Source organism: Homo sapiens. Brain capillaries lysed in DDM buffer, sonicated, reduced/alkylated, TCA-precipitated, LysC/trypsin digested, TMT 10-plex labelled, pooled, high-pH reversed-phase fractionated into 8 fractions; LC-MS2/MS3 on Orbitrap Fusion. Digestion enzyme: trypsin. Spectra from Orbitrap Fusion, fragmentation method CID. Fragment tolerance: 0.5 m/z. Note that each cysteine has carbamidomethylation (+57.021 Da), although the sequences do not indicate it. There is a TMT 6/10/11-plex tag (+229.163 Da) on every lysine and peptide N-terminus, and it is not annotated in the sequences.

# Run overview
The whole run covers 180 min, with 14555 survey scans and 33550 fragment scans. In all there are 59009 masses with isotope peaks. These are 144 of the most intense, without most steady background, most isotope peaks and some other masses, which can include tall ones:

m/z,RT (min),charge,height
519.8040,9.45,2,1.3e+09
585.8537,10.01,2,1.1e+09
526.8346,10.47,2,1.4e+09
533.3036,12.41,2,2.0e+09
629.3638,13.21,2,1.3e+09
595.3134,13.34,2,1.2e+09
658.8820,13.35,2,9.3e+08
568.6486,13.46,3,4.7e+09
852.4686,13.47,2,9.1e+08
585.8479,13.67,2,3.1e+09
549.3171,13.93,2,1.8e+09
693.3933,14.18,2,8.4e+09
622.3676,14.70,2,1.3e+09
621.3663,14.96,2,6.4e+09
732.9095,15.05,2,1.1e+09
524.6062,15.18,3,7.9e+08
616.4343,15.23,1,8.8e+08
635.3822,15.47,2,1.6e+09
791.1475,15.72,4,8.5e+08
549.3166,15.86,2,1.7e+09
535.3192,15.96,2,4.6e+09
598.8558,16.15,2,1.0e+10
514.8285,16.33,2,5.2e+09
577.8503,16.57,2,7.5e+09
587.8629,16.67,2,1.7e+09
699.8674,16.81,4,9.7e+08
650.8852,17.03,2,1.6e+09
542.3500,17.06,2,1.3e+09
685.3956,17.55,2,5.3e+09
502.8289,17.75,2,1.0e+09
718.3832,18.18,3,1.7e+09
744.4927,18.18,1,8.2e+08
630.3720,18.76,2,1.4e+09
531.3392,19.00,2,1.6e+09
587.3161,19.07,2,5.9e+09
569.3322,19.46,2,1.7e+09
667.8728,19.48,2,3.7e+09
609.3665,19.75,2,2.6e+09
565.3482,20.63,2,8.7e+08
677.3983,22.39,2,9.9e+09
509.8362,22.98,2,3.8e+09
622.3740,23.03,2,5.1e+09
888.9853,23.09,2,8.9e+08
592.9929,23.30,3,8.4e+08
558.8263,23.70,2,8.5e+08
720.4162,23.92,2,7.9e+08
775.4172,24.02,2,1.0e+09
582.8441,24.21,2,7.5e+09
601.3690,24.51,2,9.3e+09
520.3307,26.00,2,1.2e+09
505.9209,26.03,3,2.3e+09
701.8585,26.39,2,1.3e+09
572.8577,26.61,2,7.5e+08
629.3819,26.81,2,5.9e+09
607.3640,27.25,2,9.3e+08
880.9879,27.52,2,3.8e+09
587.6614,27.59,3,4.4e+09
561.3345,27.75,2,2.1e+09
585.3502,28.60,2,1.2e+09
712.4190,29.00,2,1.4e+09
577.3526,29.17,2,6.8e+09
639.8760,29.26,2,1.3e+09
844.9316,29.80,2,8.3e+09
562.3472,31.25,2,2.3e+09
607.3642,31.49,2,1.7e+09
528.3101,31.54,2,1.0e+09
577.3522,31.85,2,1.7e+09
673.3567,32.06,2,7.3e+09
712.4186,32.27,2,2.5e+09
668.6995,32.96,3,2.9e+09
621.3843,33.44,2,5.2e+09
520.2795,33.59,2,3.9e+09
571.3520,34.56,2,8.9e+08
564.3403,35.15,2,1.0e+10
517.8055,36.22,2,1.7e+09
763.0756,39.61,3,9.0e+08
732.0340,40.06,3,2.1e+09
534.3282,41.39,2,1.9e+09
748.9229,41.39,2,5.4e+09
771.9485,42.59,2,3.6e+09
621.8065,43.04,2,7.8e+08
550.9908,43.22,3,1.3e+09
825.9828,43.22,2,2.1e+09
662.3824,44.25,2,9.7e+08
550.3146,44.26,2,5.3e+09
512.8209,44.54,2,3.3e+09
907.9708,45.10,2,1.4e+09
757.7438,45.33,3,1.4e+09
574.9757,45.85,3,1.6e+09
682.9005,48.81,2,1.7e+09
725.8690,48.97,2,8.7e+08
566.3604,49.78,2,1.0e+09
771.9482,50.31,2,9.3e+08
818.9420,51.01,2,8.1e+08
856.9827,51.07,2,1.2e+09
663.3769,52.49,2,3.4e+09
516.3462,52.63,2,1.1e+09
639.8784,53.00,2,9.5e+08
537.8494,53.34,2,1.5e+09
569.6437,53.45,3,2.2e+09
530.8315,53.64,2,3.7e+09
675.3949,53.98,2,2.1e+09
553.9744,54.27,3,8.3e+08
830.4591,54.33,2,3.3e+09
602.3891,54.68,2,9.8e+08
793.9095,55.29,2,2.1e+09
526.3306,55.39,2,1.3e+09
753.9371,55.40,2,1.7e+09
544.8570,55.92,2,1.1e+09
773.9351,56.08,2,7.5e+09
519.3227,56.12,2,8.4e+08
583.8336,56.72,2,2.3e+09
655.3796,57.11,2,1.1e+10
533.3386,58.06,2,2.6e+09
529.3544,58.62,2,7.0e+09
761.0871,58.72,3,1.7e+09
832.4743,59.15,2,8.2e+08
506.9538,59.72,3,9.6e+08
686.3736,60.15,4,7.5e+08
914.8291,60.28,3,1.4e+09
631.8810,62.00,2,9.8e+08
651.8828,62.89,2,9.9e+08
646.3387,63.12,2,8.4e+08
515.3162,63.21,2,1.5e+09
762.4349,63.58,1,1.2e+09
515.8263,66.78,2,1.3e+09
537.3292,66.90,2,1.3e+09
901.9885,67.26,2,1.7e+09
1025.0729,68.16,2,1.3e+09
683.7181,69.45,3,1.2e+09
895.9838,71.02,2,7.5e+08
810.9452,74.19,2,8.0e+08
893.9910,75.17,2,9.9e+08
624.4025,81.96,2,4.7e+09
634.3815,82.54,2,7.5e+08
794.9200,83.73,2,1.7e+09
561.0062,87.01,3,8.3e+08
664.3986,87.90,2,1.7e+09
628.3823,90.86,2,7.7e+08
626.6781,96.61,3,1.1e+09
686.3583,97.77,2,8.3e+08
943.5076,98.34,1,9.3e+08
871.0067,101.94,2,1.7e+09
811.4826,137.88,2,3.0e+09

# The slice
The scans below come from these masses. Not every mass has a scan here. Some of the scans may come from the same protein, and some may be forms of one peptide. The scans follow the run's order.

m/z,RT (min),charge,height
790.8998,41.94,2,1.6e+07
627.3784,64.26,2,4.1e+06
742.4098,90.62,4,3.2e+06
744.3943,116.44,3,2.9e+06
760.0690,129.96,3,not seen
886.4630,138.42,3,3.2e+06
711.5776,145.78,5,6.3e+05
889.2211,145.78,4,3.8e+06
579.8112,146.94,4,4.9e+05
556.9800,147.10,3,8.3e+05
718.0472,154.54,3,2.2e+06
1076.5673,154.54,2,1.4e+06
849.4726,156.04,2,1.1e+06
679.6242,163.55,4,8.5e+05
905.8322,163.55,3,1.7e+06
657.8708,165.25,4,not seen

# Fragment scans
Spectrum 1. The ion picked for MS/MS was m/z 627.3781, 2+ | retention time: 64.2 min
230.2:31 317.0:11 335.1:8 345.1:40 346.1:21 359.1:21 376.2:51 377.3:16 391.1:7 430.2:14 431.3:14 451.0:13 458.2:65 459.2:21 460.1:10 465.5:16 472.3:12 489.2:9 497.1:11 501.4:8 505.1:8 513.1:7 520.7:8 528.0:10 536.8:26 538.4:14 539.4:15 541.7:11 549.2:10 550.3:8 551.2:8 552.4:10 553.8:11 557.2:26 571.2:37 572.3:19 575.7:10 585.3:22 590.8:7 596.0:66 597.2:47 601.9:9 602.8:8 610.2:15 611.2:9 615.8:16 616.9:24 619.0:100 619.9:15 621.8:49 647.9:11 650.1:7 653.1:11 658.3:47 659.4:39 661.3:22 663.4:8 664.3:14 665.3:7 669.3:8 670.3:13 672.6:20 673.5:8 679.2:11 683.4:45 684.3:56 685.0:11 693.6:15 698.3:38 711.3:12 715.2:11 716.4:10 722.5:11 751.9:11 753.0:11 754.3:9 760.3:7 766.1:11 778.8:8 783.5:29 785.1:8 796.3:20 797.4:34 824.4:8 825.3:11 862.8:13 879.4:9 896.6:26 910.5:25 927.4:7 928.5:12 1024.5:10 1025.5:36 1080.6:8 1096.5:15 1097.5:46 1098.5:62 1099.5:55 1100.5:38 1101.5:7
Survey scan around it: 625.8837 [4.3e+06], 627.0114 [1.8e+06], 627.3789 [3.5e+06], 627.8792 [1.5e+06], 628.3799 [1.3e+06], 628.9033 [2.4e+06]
Fragment matches: 376.2 is y1 +K, 539.4 is y2 +Y, 683.4 is y4 +GS, 796.3 is y5 +I, 345.1 is b1 +D, 458.2 is b2 +I, 571.2 is b3 +I, 430.2 is a2, 377.3 is y1 13C, 459.2 is b2 13C
Leading candidate: DIIGSYK
Estimated confidence: 0.40
Competing matches: none

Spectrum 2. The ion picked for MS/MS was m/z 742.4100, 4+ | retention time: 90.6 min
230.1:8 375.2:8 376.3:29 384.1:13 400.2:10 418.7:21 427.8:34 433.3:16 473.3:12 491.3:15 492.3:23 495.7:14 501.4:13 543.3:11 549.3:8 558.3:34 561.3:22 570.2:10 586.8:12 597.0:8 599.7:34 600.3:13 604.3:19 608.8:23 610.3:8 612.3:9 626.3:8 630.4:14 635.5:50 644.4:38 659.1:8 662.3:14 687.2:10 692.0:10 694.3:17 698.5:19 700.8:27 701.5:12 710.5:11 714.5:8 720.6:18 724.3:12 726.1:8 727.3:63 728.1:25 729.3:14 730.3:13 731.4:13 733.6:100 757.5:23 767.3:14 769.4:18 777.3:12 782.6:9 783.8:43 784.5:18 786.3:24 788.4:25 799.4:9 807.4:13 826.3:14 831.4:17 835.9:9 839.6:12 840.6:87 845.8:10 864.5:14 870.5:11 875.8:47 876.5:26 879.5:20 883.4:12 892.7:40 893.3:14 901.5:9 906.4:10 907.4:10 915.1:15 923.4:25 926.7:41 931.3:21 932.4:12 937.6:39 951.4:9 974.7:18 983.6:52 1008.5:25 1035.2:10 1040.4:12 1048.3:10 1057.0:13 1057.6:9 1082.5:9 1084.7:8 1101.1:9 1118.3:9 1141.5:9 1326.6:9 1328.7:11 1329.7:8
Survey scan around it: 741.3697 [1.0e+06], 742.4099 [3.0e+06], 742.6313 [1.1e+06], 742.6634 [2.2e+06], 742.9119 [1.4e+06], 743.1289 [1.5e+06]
Fragment matches: 376.3 is y1 +K, 491.3 is y2 +D, 604.3 is y3 +L, 727.3 is y11^2, 783.8 is y12^2 +I, 840.6 is y13^2 +I, 926.7 is y15^2 +TA, 983.6 is y16^2 +N, 543.3 is b3 +EAL, 630.4 is b4 +S, 767.3 is b5 +H, 427.8 is b6^2 +S, 501.4 is b7^2 +F, 558.3 is b8^2 +N, 608.8 is b9^2 +T, 644.4 is b10^2 +A, 700.8 is b11^2 +I, 757.5 is b12^2 +I, 1082.5 is b18^2, 1118.3 is b19^2 +A, 473.3 is y2-H2O, 714.5 is y4-H2O, 375.2 is b5-H2O^2, 974.7 is y7 or y16-H2O^2
Leading candidate: EALSHSFNTAIIPRPEGNAQLDK
Estimated confidence: 0.99
Competing matches: none

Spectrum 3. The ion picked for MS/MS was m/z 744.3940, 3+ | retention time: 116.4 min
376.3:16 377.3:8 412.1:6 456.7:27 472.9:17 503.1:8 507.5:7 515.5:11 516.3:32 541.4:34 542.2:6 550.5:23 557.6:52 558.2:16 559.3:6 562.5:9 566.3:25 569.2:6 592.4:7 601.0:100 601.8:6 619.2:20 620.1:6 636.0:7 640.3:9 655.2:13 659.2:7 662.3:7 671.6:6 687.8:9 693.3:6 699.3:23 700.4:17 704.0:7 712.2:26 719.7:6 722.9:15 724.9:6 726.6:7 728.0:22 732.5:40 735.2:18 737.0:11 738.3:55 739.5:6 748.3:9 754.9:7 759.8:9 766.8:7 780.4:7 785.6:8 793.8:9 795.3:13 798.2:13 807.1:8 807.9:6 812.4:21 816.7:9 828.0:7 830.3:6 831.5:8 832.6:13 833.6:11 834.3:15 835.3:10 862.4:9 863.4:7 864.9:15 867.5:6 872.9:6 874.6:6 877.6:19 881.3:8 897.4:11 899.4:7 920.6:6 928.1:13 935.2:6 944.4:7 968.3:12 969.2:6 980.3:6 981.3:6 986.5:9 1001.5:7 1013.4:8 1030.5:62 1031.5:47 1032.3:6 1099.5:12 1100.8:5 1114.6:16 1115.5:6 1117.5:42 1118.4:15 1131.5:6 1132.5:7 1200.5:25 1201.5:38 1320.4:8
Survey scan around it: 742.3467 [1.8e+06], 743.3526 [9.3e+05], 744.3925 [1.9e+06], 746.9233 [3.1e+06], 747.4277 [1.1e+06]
Fragment matches: 376.3 is y1 +K, 619.2 is y3 +DQ, 748.3 is y4 +E, 516.3 is y7^2 +PAN[+0.9840], 1132.5 is y8 +T, 816.7 is y13^2, 503.1 is b2 +CI, 899.4 is b6, 986.5 is b7 +S, 1099.5 is b8 +L, 550.5 is b8^2, 1200.5 is b9 +T, 601.0 is b9^2, 1013.4 is y7-H2O, 881.3 is b6-H2O, 541.4 is b8-H2O^2, 640.3 is b10-H2O^2, 864.9 is y14^2 or b14^2, 738.3 is prec-H2O^3, 620.1 is y3 13C
Leading candidate: CIPALDSLTPAN[+0.9840]EDQK
Estimated confidence: 0.90
Competing matches: none

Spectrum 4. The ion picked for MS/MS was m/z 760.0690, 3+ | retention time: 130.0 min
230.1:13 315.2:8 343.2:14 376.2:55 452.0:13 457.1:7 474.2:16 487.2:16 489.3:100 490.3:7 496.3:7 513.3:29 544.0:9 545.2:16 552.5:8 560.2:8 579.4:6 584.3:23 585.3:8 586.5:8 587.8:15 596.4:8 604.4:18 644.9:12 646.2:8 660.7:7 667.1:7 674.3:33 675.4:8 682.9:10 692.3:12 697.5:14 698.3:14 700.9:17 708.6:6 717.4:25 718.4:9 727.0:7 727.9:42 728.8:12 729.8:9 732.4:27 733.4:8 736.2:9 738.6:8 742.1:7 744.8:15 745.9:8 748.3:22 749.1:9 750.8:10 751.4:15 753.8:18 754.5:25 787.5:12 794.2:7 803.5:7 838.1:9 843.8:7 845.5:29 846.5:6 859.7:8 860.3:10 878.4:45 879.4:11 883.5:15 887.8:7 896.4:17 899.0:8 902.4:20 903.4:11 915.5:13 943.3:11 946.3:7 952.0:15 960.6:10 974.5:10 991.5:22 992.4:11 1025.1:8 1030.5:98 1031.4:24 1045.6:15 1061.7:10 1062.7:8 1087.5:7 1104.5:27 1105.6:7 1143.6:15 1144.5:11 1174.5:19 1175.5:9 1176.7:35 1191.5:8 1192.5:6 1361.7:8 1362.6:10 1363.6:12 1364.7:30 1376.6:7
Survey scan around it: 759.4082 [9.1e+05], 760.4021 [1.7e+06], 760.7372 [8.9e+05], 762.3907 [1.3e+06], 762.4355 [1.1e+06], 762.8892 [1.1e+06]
Fragment matches: 376.2 is y1 +K, 513.3 is y2 +H, 584.3 is y3 +A, 698.3 is y4 +N, 845.5 is y5 +F, 902.4 is y6 +G, 1030.5 is y7 +Q, 1087.5 is y8 +G, 1174.5 is y9 +S, 700.9 is y11^2 +LL, 896.4 is y14^2 +FED, 487.2 is b3 +AAD, 878.4 is b6 +FED, 991.5 is b7 +L, 1104.5 is b8 +L, 1191.5 is b9 +S, 596.4 is b9^2, 1376.6 is b11 +GQ, 717.4 is b12^2 +G, 883.5 is b15^2 +FNA, 952.0 is b16^2 +H, 860.3 is b6-H2O, 585.3 is y3 13C, 846.5 is y5 13C, 879.4 is b6 13C, 903.4 is y6 13C, 992.4 is b7 13C, 1031.4 is y7 13C, 1105.6 is b8 13C, 1175.5 is y9 13C, 1192.5 is b9 13C
Leading candidate: AADFEDLLSGQGFNAHK
Estimated confidence: 0.99
Competing matches: none

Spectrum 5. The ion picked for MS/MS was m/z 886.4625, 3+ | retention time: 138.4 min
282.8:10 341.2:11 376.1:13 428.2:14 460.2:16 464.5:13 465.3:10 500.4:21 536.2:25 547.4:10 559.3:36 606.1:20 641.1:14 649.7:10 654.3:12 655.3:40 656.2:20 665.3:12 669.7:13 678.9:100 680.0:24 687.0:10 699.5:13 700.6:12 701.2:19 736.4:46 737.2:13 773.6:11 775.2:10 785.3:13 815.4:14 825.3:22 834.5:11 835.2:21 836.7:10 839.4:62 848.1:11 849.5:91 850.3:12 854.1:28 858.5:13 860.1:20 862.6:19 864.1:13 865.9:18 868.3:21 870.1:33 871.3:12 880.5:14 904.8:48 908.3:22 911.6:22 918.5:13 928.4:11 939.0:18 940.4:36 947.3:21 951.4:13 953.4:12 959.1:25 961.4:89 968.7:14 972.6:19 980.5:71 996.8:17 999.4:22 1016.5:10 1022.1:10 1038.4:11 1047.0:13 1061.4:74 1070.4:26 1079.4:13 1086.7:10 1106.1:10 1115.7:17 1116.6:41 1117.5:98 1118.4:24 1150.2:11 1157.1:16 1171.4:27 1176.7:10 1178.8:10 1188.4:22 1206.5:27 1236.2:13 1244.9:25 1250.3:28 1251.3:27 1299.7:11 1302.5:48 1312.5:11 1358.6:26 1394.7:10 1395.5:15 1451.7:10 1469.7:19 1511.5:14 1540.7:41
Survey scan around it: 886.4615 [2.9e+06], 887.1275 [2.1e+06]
Fragment matches: 376.1 is y1 +K, 536.2 is y2 +C, 665.3 is y3 +E, 736.4 is y4 +A, 849.5 is y5 +I, 980.5 is y6 +M, 1117.5 is y7 +H, 559.3 is y7^2, 1188.4 is y8 +A, 1358.6 is y10 +GL, 1157.1 is y19^2, 701.2 is b4, 815.4 is b5 +N, 928.4 is b6 +L, 999.4 is b7 +A, 1070.4 is b8 +A, 1299.7 is b10 +TQ, 678.9 is b11^2 +G, 1469.7 is b12 +L, 1540.7 is b13 +A, 839.4 is b14^2 +H, 904.8 is b15^2 +M, 961.4 is b16^2 +I, 1061.4 is b18^2 +AE, 1171.4 is b9 or y8-NH3, 880.5 is prec-H2O^3, 737.2 is y4 13C, 1118.4 is y7 13C
Leading candidate: DLNENLAATQGLAHMIAECK
Estimated confidence: 0.99
Competing matches: none

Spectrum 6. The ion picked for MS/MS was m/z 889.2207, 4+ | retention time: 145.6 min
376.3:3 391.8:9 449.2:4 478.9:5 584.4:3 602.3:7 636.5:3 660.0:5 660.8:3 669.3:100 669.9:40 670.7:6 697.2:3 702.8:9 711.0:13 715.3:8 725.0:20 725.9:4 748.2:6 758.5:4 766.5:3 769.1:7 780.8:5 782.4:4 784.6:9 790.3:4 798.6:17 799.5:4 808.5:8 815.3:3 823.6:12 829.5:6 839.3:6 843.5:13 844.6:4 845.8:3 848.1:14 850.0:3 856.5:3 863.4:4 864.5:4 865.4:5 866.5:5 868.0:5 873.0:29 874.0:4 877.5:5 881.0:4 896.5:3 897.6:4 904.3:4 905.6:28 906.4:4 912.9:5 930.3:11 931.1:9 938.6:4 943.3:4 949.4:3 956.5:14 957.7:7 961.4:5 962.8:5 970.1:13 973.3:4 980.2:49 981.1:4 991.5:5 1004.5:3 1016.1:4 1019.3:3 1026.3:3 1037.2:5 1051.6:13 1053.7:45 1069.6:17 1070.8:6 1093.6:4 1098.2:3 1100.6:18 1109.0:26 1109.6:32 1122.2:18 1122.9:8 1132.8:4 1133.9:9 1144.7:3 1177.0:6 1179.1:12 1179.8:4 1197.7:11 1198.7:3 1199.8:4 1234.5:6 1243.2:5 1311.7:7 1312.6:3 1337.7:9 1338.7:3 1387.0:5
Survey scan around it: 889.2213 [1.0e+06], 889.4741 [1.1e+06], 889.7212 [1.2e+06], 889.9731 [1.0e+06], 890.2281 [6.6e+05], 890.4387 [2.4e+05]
Fragment matches: 376.3 is y1 +K, 782.4 is y4 +SYR, 391.8 is y4^2, 1337.7 is y9, 669.3 is y9^2, 873.0 is y12^2 +EYD, 930.3 is y13^2 +D, 980.2 is y14^2 +V, 1053.7 is y15^2 +F, 702.8 is y15^3, 1122.2 is y16^2 +H, 1179.1 is y17^2 +N, 1243.2 is y18^2 +Q, 602.3 is b4, 715.3 is b5 +I, 843.5 is b6 +Q, 956.5 is b7 +L, 1069.6 is b8 +I, 1197.7 is b9 +Q, 1311.7 is b10 +N, 725.0 is b11^2 +H, 798.6 is b12^2 +F, 848.1 is b13^2 +V, 905.6 is b14^2 +D, 970.1 is b15^2 +E, 1109.0 is b17^2 +YD, 938.6 is b7-H2O, 1051.6 is b16^2 or b8-H2O, 844.6 is b6 13C, 1198.7 is b9 13C, 1312.6 is b10 13C, 1338.7 is y9 13C
Leading candidate: SALTIQLIQNHFVDEYDPTIEDSYRK
Estimated confidence: 0.99
Competing matches: none

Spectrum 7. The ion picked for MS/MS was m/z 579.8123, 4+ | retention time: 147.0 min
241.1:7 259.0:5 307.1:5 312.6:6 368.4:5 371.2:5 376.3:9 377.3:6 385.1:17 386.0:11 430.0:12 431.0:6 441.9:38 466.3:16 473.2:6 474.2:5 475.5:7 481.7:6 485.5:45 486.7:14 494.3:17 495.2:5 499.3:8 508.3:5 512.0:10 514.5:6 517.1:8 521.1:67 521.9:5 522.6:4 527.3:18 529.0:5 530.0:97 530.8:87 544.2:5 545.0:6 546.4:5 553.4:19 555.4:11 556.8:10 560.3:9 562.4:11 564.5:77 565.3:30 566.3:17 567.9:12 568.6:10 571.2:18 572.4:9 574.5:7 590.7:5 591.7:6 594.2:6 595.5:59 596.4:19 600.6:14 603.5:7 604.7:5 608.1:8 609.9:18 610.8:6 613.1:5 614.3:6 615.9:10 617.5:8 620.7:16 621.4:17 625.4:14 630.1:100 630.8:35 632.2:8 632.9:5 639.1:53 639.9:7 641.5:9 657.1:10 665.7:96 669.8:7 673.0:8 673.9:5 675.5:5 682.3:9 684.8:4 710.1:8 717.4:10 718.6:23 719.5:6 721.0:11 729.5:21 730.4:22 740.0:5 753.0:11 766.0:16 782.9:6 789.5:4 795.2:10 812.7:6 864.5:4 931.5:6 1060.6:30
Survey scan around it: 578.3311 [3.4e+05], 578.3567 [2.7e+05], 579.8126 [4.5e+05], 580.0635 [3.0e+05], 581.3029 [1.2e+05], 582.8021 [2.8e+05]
Fragment matches: 376.3 is y1 +K, 641.5 is y3 +QH, 441.9 is y5^2 +LQ, 485.5 is y6^2 +S, 564.5 is y8^2 +SA, 630.1 is y9^2 +M, 665.7 is y10^2 +A, 567.9 is y13^3 +IEE, 729.5 is b5, 595.5 is b9^2, 639.1 is b10^2 +S, 864.5 is y5-H2O, 527.3 is b3-H2O, 521.1 is y7^2 or b8-H2O^2, 530.0 is b8^2 or y12^3
Leading candidate: DISAIEEAMSASLQQHK
Estimated confidence: 0.99
Competing matches: none

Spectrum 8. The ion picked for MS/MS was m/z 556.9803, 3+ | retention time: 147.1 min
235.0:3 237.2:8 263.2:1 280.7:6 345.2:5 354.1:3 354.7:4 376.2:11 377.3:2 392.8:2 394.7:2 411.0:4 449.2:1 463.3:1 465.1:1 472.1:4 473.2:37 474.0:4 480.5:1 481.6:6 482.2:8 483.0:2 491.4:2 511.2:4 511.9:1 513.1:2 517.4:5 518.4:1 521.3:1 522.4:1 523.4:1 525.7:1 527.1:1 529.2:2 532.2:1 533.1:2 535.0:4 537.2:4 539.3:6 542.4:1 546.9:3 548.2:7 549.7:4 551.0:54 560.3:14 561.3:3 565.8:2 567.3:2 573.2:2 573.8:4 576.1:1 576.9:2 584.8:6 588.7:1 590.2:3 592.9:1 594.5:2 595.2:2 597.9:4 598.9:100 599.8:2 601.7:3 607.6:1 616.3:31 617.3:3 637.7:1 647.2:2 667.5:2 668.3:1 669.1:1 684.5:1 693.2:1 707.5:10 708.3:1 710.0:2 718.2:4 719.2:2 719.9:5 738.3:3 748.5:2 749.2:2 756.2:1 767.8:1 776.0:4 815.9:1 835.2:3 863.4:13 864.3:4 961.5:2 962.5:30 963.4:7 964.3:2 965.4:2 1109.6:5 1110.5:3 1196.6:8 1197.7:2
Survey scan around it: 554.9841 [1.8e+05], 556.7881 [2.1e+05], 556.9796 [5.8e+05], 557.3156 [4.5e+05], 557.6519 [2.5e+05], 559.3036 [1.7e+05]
Fragment matches: 376.2 is y1 +K, 473.2 is y2 +P, 237.2 is y2^2, 560.3 is y3 +S, 280.7 is y3^2, 707.5 is y4 +F, 863.4 is b5, 962.5 is b6 +V, 1109.6 is b7 +F, 1196.6 is b8 +S, 598.9 is b8^2, 551.0 is prec-H2O^3, 377.3 is y1 13C, 561.3 is y3 13C, 864.3 is b5 13C, 963.4 is b6 13C, 1110.5 is b7 13C
Leading candidate: LEEFDVFSPK
Estimated confidence: 0.99
Competing matches: none

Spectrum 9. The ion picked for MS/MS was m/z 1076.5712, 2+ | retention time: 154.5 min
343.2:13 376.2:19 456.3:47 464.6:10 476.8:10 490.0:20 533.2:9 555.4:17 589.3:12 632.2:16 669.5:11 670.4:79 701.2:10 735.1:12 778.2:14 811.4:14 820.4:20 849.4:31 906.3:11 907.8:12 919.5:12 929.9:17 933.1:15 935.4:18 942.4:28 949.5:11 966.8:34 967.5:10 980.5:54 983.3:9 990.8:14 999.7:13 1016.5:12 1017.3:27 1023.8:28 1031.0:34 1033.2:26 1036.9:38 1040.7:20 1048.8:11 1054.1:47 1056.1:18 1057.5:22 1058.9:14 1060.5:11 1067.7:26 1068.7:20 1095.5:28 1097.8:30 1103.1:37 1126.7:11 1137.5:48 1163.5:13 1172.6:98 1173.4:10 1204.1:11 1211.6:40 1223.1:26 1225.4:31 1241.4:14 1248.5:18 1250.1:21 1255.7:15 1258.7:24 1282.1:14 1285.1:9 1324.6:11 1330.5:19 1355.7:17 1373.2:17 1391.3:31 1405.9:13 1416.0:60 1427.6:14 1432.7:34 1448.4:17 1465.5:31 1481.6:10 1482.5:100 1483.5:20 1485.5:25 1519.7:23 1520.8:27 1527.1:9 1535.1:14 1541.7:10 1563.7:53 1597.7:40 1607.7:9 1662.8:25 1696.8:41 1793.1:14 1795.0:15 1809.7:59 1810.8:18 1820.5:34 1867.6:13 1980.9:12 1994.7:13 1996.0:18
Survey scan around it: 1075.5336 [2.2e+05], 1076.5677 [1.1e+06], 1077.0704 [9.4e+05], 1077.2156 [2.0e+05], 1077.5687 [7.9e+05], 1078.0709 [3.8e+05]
Fragment matches: 376.2 is y1 +K, 589.3 is y3 +VN, 849.4 is y5 +EM, 980.5 is y6 +M, 1095.5 is y7 +D, 1255.7 is y8 +C, 1482.5 is y10 +NL, 1597.7 is y11 +D, 1696.8 is y12 +V, 1809.7 is y13 +L, 343.2 is b1 +I, 456.3 is b2 +L, 555.4 is b3 +V, 670.4 is b4 +D, 1057.5 is b7 +NLC, 1172.6 is b8 +D, 1432.7 is b10 +ME, 1563.7 is b11 +M, 1662.8 is b12 +V, 1067.7 is prec-H2O^2, 1173.4 is b8 13C, 1483.5 is y10 13C, 1810.8 is y13 13C
Leading candidate: ILVDNLCDMEMVNK
Estimated confidence: 0.90
Competing matches: none

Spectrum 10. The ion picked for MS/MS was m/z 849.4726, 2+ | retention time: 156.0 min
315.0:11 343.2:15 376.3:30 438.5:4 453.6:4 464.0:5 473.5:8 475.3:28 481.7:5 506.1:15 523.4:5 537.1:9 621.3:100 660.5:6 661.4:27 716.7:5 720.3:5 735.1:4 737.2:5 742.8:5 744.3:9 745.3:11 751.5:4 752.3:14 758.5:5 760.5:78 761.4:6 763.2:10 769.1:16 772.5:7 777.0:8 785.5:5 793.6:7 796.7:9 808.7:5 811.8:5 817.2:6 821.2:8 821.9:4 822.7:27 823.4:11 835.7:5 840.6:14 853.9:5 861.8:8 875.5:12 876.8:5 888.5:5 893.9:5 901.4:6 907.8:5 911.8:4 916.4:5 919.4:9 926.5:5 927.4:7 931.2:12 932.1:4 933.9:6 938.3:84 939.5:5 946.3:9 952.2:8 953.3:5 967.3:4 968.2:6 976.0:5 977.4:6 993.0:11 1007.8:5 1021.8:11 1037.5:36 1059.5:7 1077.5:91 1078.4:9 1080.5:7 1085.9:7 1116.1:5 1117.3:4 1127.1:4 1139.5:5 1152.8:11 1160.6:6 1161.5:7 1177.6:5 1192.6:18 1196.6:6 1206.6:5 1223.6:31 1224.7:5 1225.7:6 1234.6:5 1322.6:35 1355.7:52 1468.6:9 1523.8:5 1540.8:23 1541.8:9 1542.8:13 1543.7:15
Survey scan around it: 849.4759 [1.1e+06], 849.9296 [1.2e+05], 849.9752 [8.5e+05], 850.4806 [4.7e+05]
Fragment matches: 376.3 is y1 +K, 475.3 is y2 +V, 661.4 is y3 +W, 760.5 is y4 +V, 875.5 is y5 +D, 1077.5 is y7 +MA, 1192.6 is y8 +D, 1355.7 is y9 +Y, 343.2 is b1 +L, 621.3 is b3 +YD, 752.3 is b4 +M, 823.4 is b5 +A, 938.3 is b6 +D, 1037.5 is b7 +V, 1223.6 is b8 +W, 1322.6 is b9 +V, 1059.5 is y7-H2O, 840.6 is prec-H2O^2, 761.4 is y4 13C, 939.5 is b6 13C, 1078.4 is y7 13C, 1224.7 is b8 13C
Leading candidate: LYDMADVWVK
Estimated confidence: 0.99
Competing matches: none

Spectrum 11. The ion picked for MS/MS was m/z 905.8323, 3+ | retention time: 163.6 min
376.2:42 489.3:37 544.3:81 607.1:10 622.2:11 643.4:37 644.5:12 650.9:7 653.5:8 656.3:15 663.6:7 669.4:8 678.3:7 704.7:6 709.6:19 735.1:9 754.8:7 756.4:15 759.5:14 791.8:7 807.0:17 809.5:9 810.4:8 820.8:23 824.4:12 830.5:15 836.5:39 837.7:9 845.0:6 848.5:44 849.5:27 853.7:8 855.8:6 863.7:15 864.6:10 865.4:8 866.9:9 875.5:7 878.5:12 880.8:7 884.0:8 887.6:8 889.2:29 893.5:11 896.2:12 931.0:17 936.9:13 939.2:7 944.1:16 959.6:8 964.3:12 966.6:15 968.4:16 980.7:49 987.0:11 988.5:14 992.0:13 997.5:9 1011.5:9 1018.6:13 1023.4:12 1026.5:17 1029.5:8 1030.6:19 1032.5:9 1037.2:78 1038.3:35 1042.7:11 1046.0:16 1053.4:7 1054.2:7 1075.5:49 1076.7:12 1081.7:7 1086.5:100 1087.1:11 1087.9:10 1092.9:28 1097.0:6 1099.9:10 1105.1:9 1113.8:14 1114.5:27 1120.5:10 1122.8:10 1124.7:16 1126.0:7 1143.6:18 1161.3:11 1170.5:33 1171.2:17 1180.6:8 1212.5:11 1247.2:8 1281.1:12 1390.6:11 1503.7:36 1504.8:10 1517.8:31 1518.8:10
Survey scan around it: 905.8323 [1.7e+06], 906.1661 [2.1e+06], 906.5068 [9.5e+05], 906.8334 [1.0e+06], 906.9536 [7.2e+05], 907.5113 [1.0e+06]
Fragment matches: 376.2 is y1 +K, 544.3 is y3 +PA, 643.4 is y4 +V, 756.4 is y5 +I, 1018.6 is y7 +DF, 1075.5 is y8 +G, 1212.5 is y9 +H, 663.6 is y10^2 +L, 809.5 is y12^2 +YE, 1030.6 is y16^2, 1143.6 is y18^2 +PE, 656.3 is b4, 997.5 is b7 +PLM, 1390.6 is b10 +TYE, 1503.7 is b11 +L, 820.8 is b12^2 +H, 980.7 is b15^2 +GDF, 1037.2 is b16^2 +I, 1086.5 is b17^2 +V, 1170.5 is b19^2 +PA, 848.5 is b6-H2O, 1126.0 is b18-H2O^2, 644.5 is y4 13C, 1076.7 is y8 13C, 1504.8 is b11 13C
Leading candidate: SLPEPLMTYELHGDFIVPAK
Estimated confidence: 0.99
Competing matches: none

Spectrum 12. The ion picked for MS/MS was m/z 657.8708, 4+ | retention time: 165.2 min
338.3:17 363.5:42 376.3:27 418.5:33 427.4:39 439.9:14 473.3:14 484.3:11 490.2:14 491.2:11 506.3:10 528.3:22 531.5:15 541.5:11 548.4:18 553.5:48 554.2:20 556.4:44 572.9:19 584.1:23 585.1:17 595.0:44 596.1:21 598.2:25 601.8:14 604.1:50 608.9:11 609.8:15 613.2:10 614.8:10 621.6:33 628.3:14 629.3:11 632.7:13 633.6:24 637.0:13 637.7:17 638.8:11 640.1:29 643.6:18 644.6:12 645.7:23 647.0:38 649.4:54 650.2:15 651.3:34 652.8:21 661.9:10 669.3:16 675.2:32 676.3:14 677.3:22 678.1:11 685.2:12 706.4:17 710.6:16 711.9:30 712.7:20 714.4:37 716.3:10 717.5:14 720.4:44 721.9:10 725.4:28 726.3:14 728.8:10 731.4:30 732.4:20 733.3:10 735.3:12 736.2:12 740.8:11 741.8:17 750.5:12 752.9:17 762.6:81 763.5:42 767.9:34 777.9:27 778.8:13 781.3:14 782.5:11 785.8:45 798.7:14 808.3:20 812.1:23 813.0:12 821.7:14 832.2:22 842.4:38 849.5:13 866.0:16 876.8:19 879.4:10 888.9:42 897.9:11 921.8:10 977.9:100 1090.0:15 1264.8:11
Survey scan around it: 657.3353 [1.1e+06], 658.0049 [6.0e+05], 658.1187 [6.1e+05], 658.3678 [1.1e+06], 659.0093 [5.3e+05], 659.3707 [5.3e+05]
Fragment matches: 376.3 is y1 +K, 628.3 is y3 +HD, 725.4 is y4 +P, 427.4 is y5^2 +Q, 711.9 is y10^2, 762.6 is y11^2 +T, 812.1 is y12^2 +V, 490.2 is b2 +YP, 731.4 is b4 +QL, 767.9 is b11^2, 832.2 is b12^2 +E, 888.9 is b13^2 +L, 726.3 is y4 13C
Leading candidate: YPQLFQVTLDVELQPHDK
Estimated confidence: 0.90
Competing matches: none

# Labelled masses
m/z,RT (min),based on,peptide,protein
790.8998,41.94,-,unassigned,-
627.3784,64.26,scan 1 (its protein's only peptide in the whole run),DIIGSYK (only a guess),"TBC1D2B, if the peptide is right (rests on one peptide)"
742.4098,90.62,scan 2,EALSHSFNTAIIPRPEGNAQLDK,ARHGAP10
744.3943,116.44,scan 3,CIPALDSLTPAN[+0.9840]EDQK,HSPD1
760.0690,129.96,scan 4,AADFEDLLSGQGFNAHK,DNAJC6
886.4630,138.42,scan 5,DLNENLAATQGLAHMIAECK,DLC1
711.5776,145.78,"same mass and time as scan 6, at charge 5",SALTIQLIQNHFVDEYDPTIEDSYRK,HRAS (or a close relative)
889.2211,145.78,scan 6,SALTIQLIQNHFVDEYDPTIEDSYRK,HRAS (or a close relative)
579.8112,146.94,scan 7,DISAIEEAMSASLQQHK,EXOC4
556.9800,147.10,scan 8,LEEFDVFSPK,DLC1
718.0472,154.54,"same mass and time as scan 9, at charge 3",ILVDNLCDMEMVNK,PPP1R12A
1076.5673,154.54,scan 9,ILVDNLCDMEMVNK,PPP1R12A
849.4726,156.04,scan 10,LYDMADVWVK,EXOC4
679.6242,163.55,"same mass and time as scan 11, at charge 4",SLPEPLMTYELHGDFIVPAK,ARHGAP10
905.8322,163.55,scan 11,SLPEPLMTYELHGDFIVPAK,ARHGAP10
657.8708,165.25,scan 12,YPQLFQVTLDVELQPHDK,DNAJC6

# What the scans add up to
- Scans 2 and 11: 2 peptides of Rho GTPase-activating protein 10 (ARHGAP10, A1A4S6). These scans cover residues 371-393 and 465-484 of its 786 residues.
- Scans 4 and 12: 2 peptides of Auxilin (DNAJC6, O75061). These scans cover residues 353-370 and 779-795 of its 913 residues.
- Scans 5 and 8: 2 peptides of Rho GTPase-activating protein 7 (DLC1, Q96QB1). These scans cover residues 550-559 and 1262-1281 of its 1528 residues.
- Scans 7 and 10: 2 peptides of Exocyst complex component 4 (EXOC4, Q96A65). These scans cover residues 379-388 and 820-836 of its 974 residues.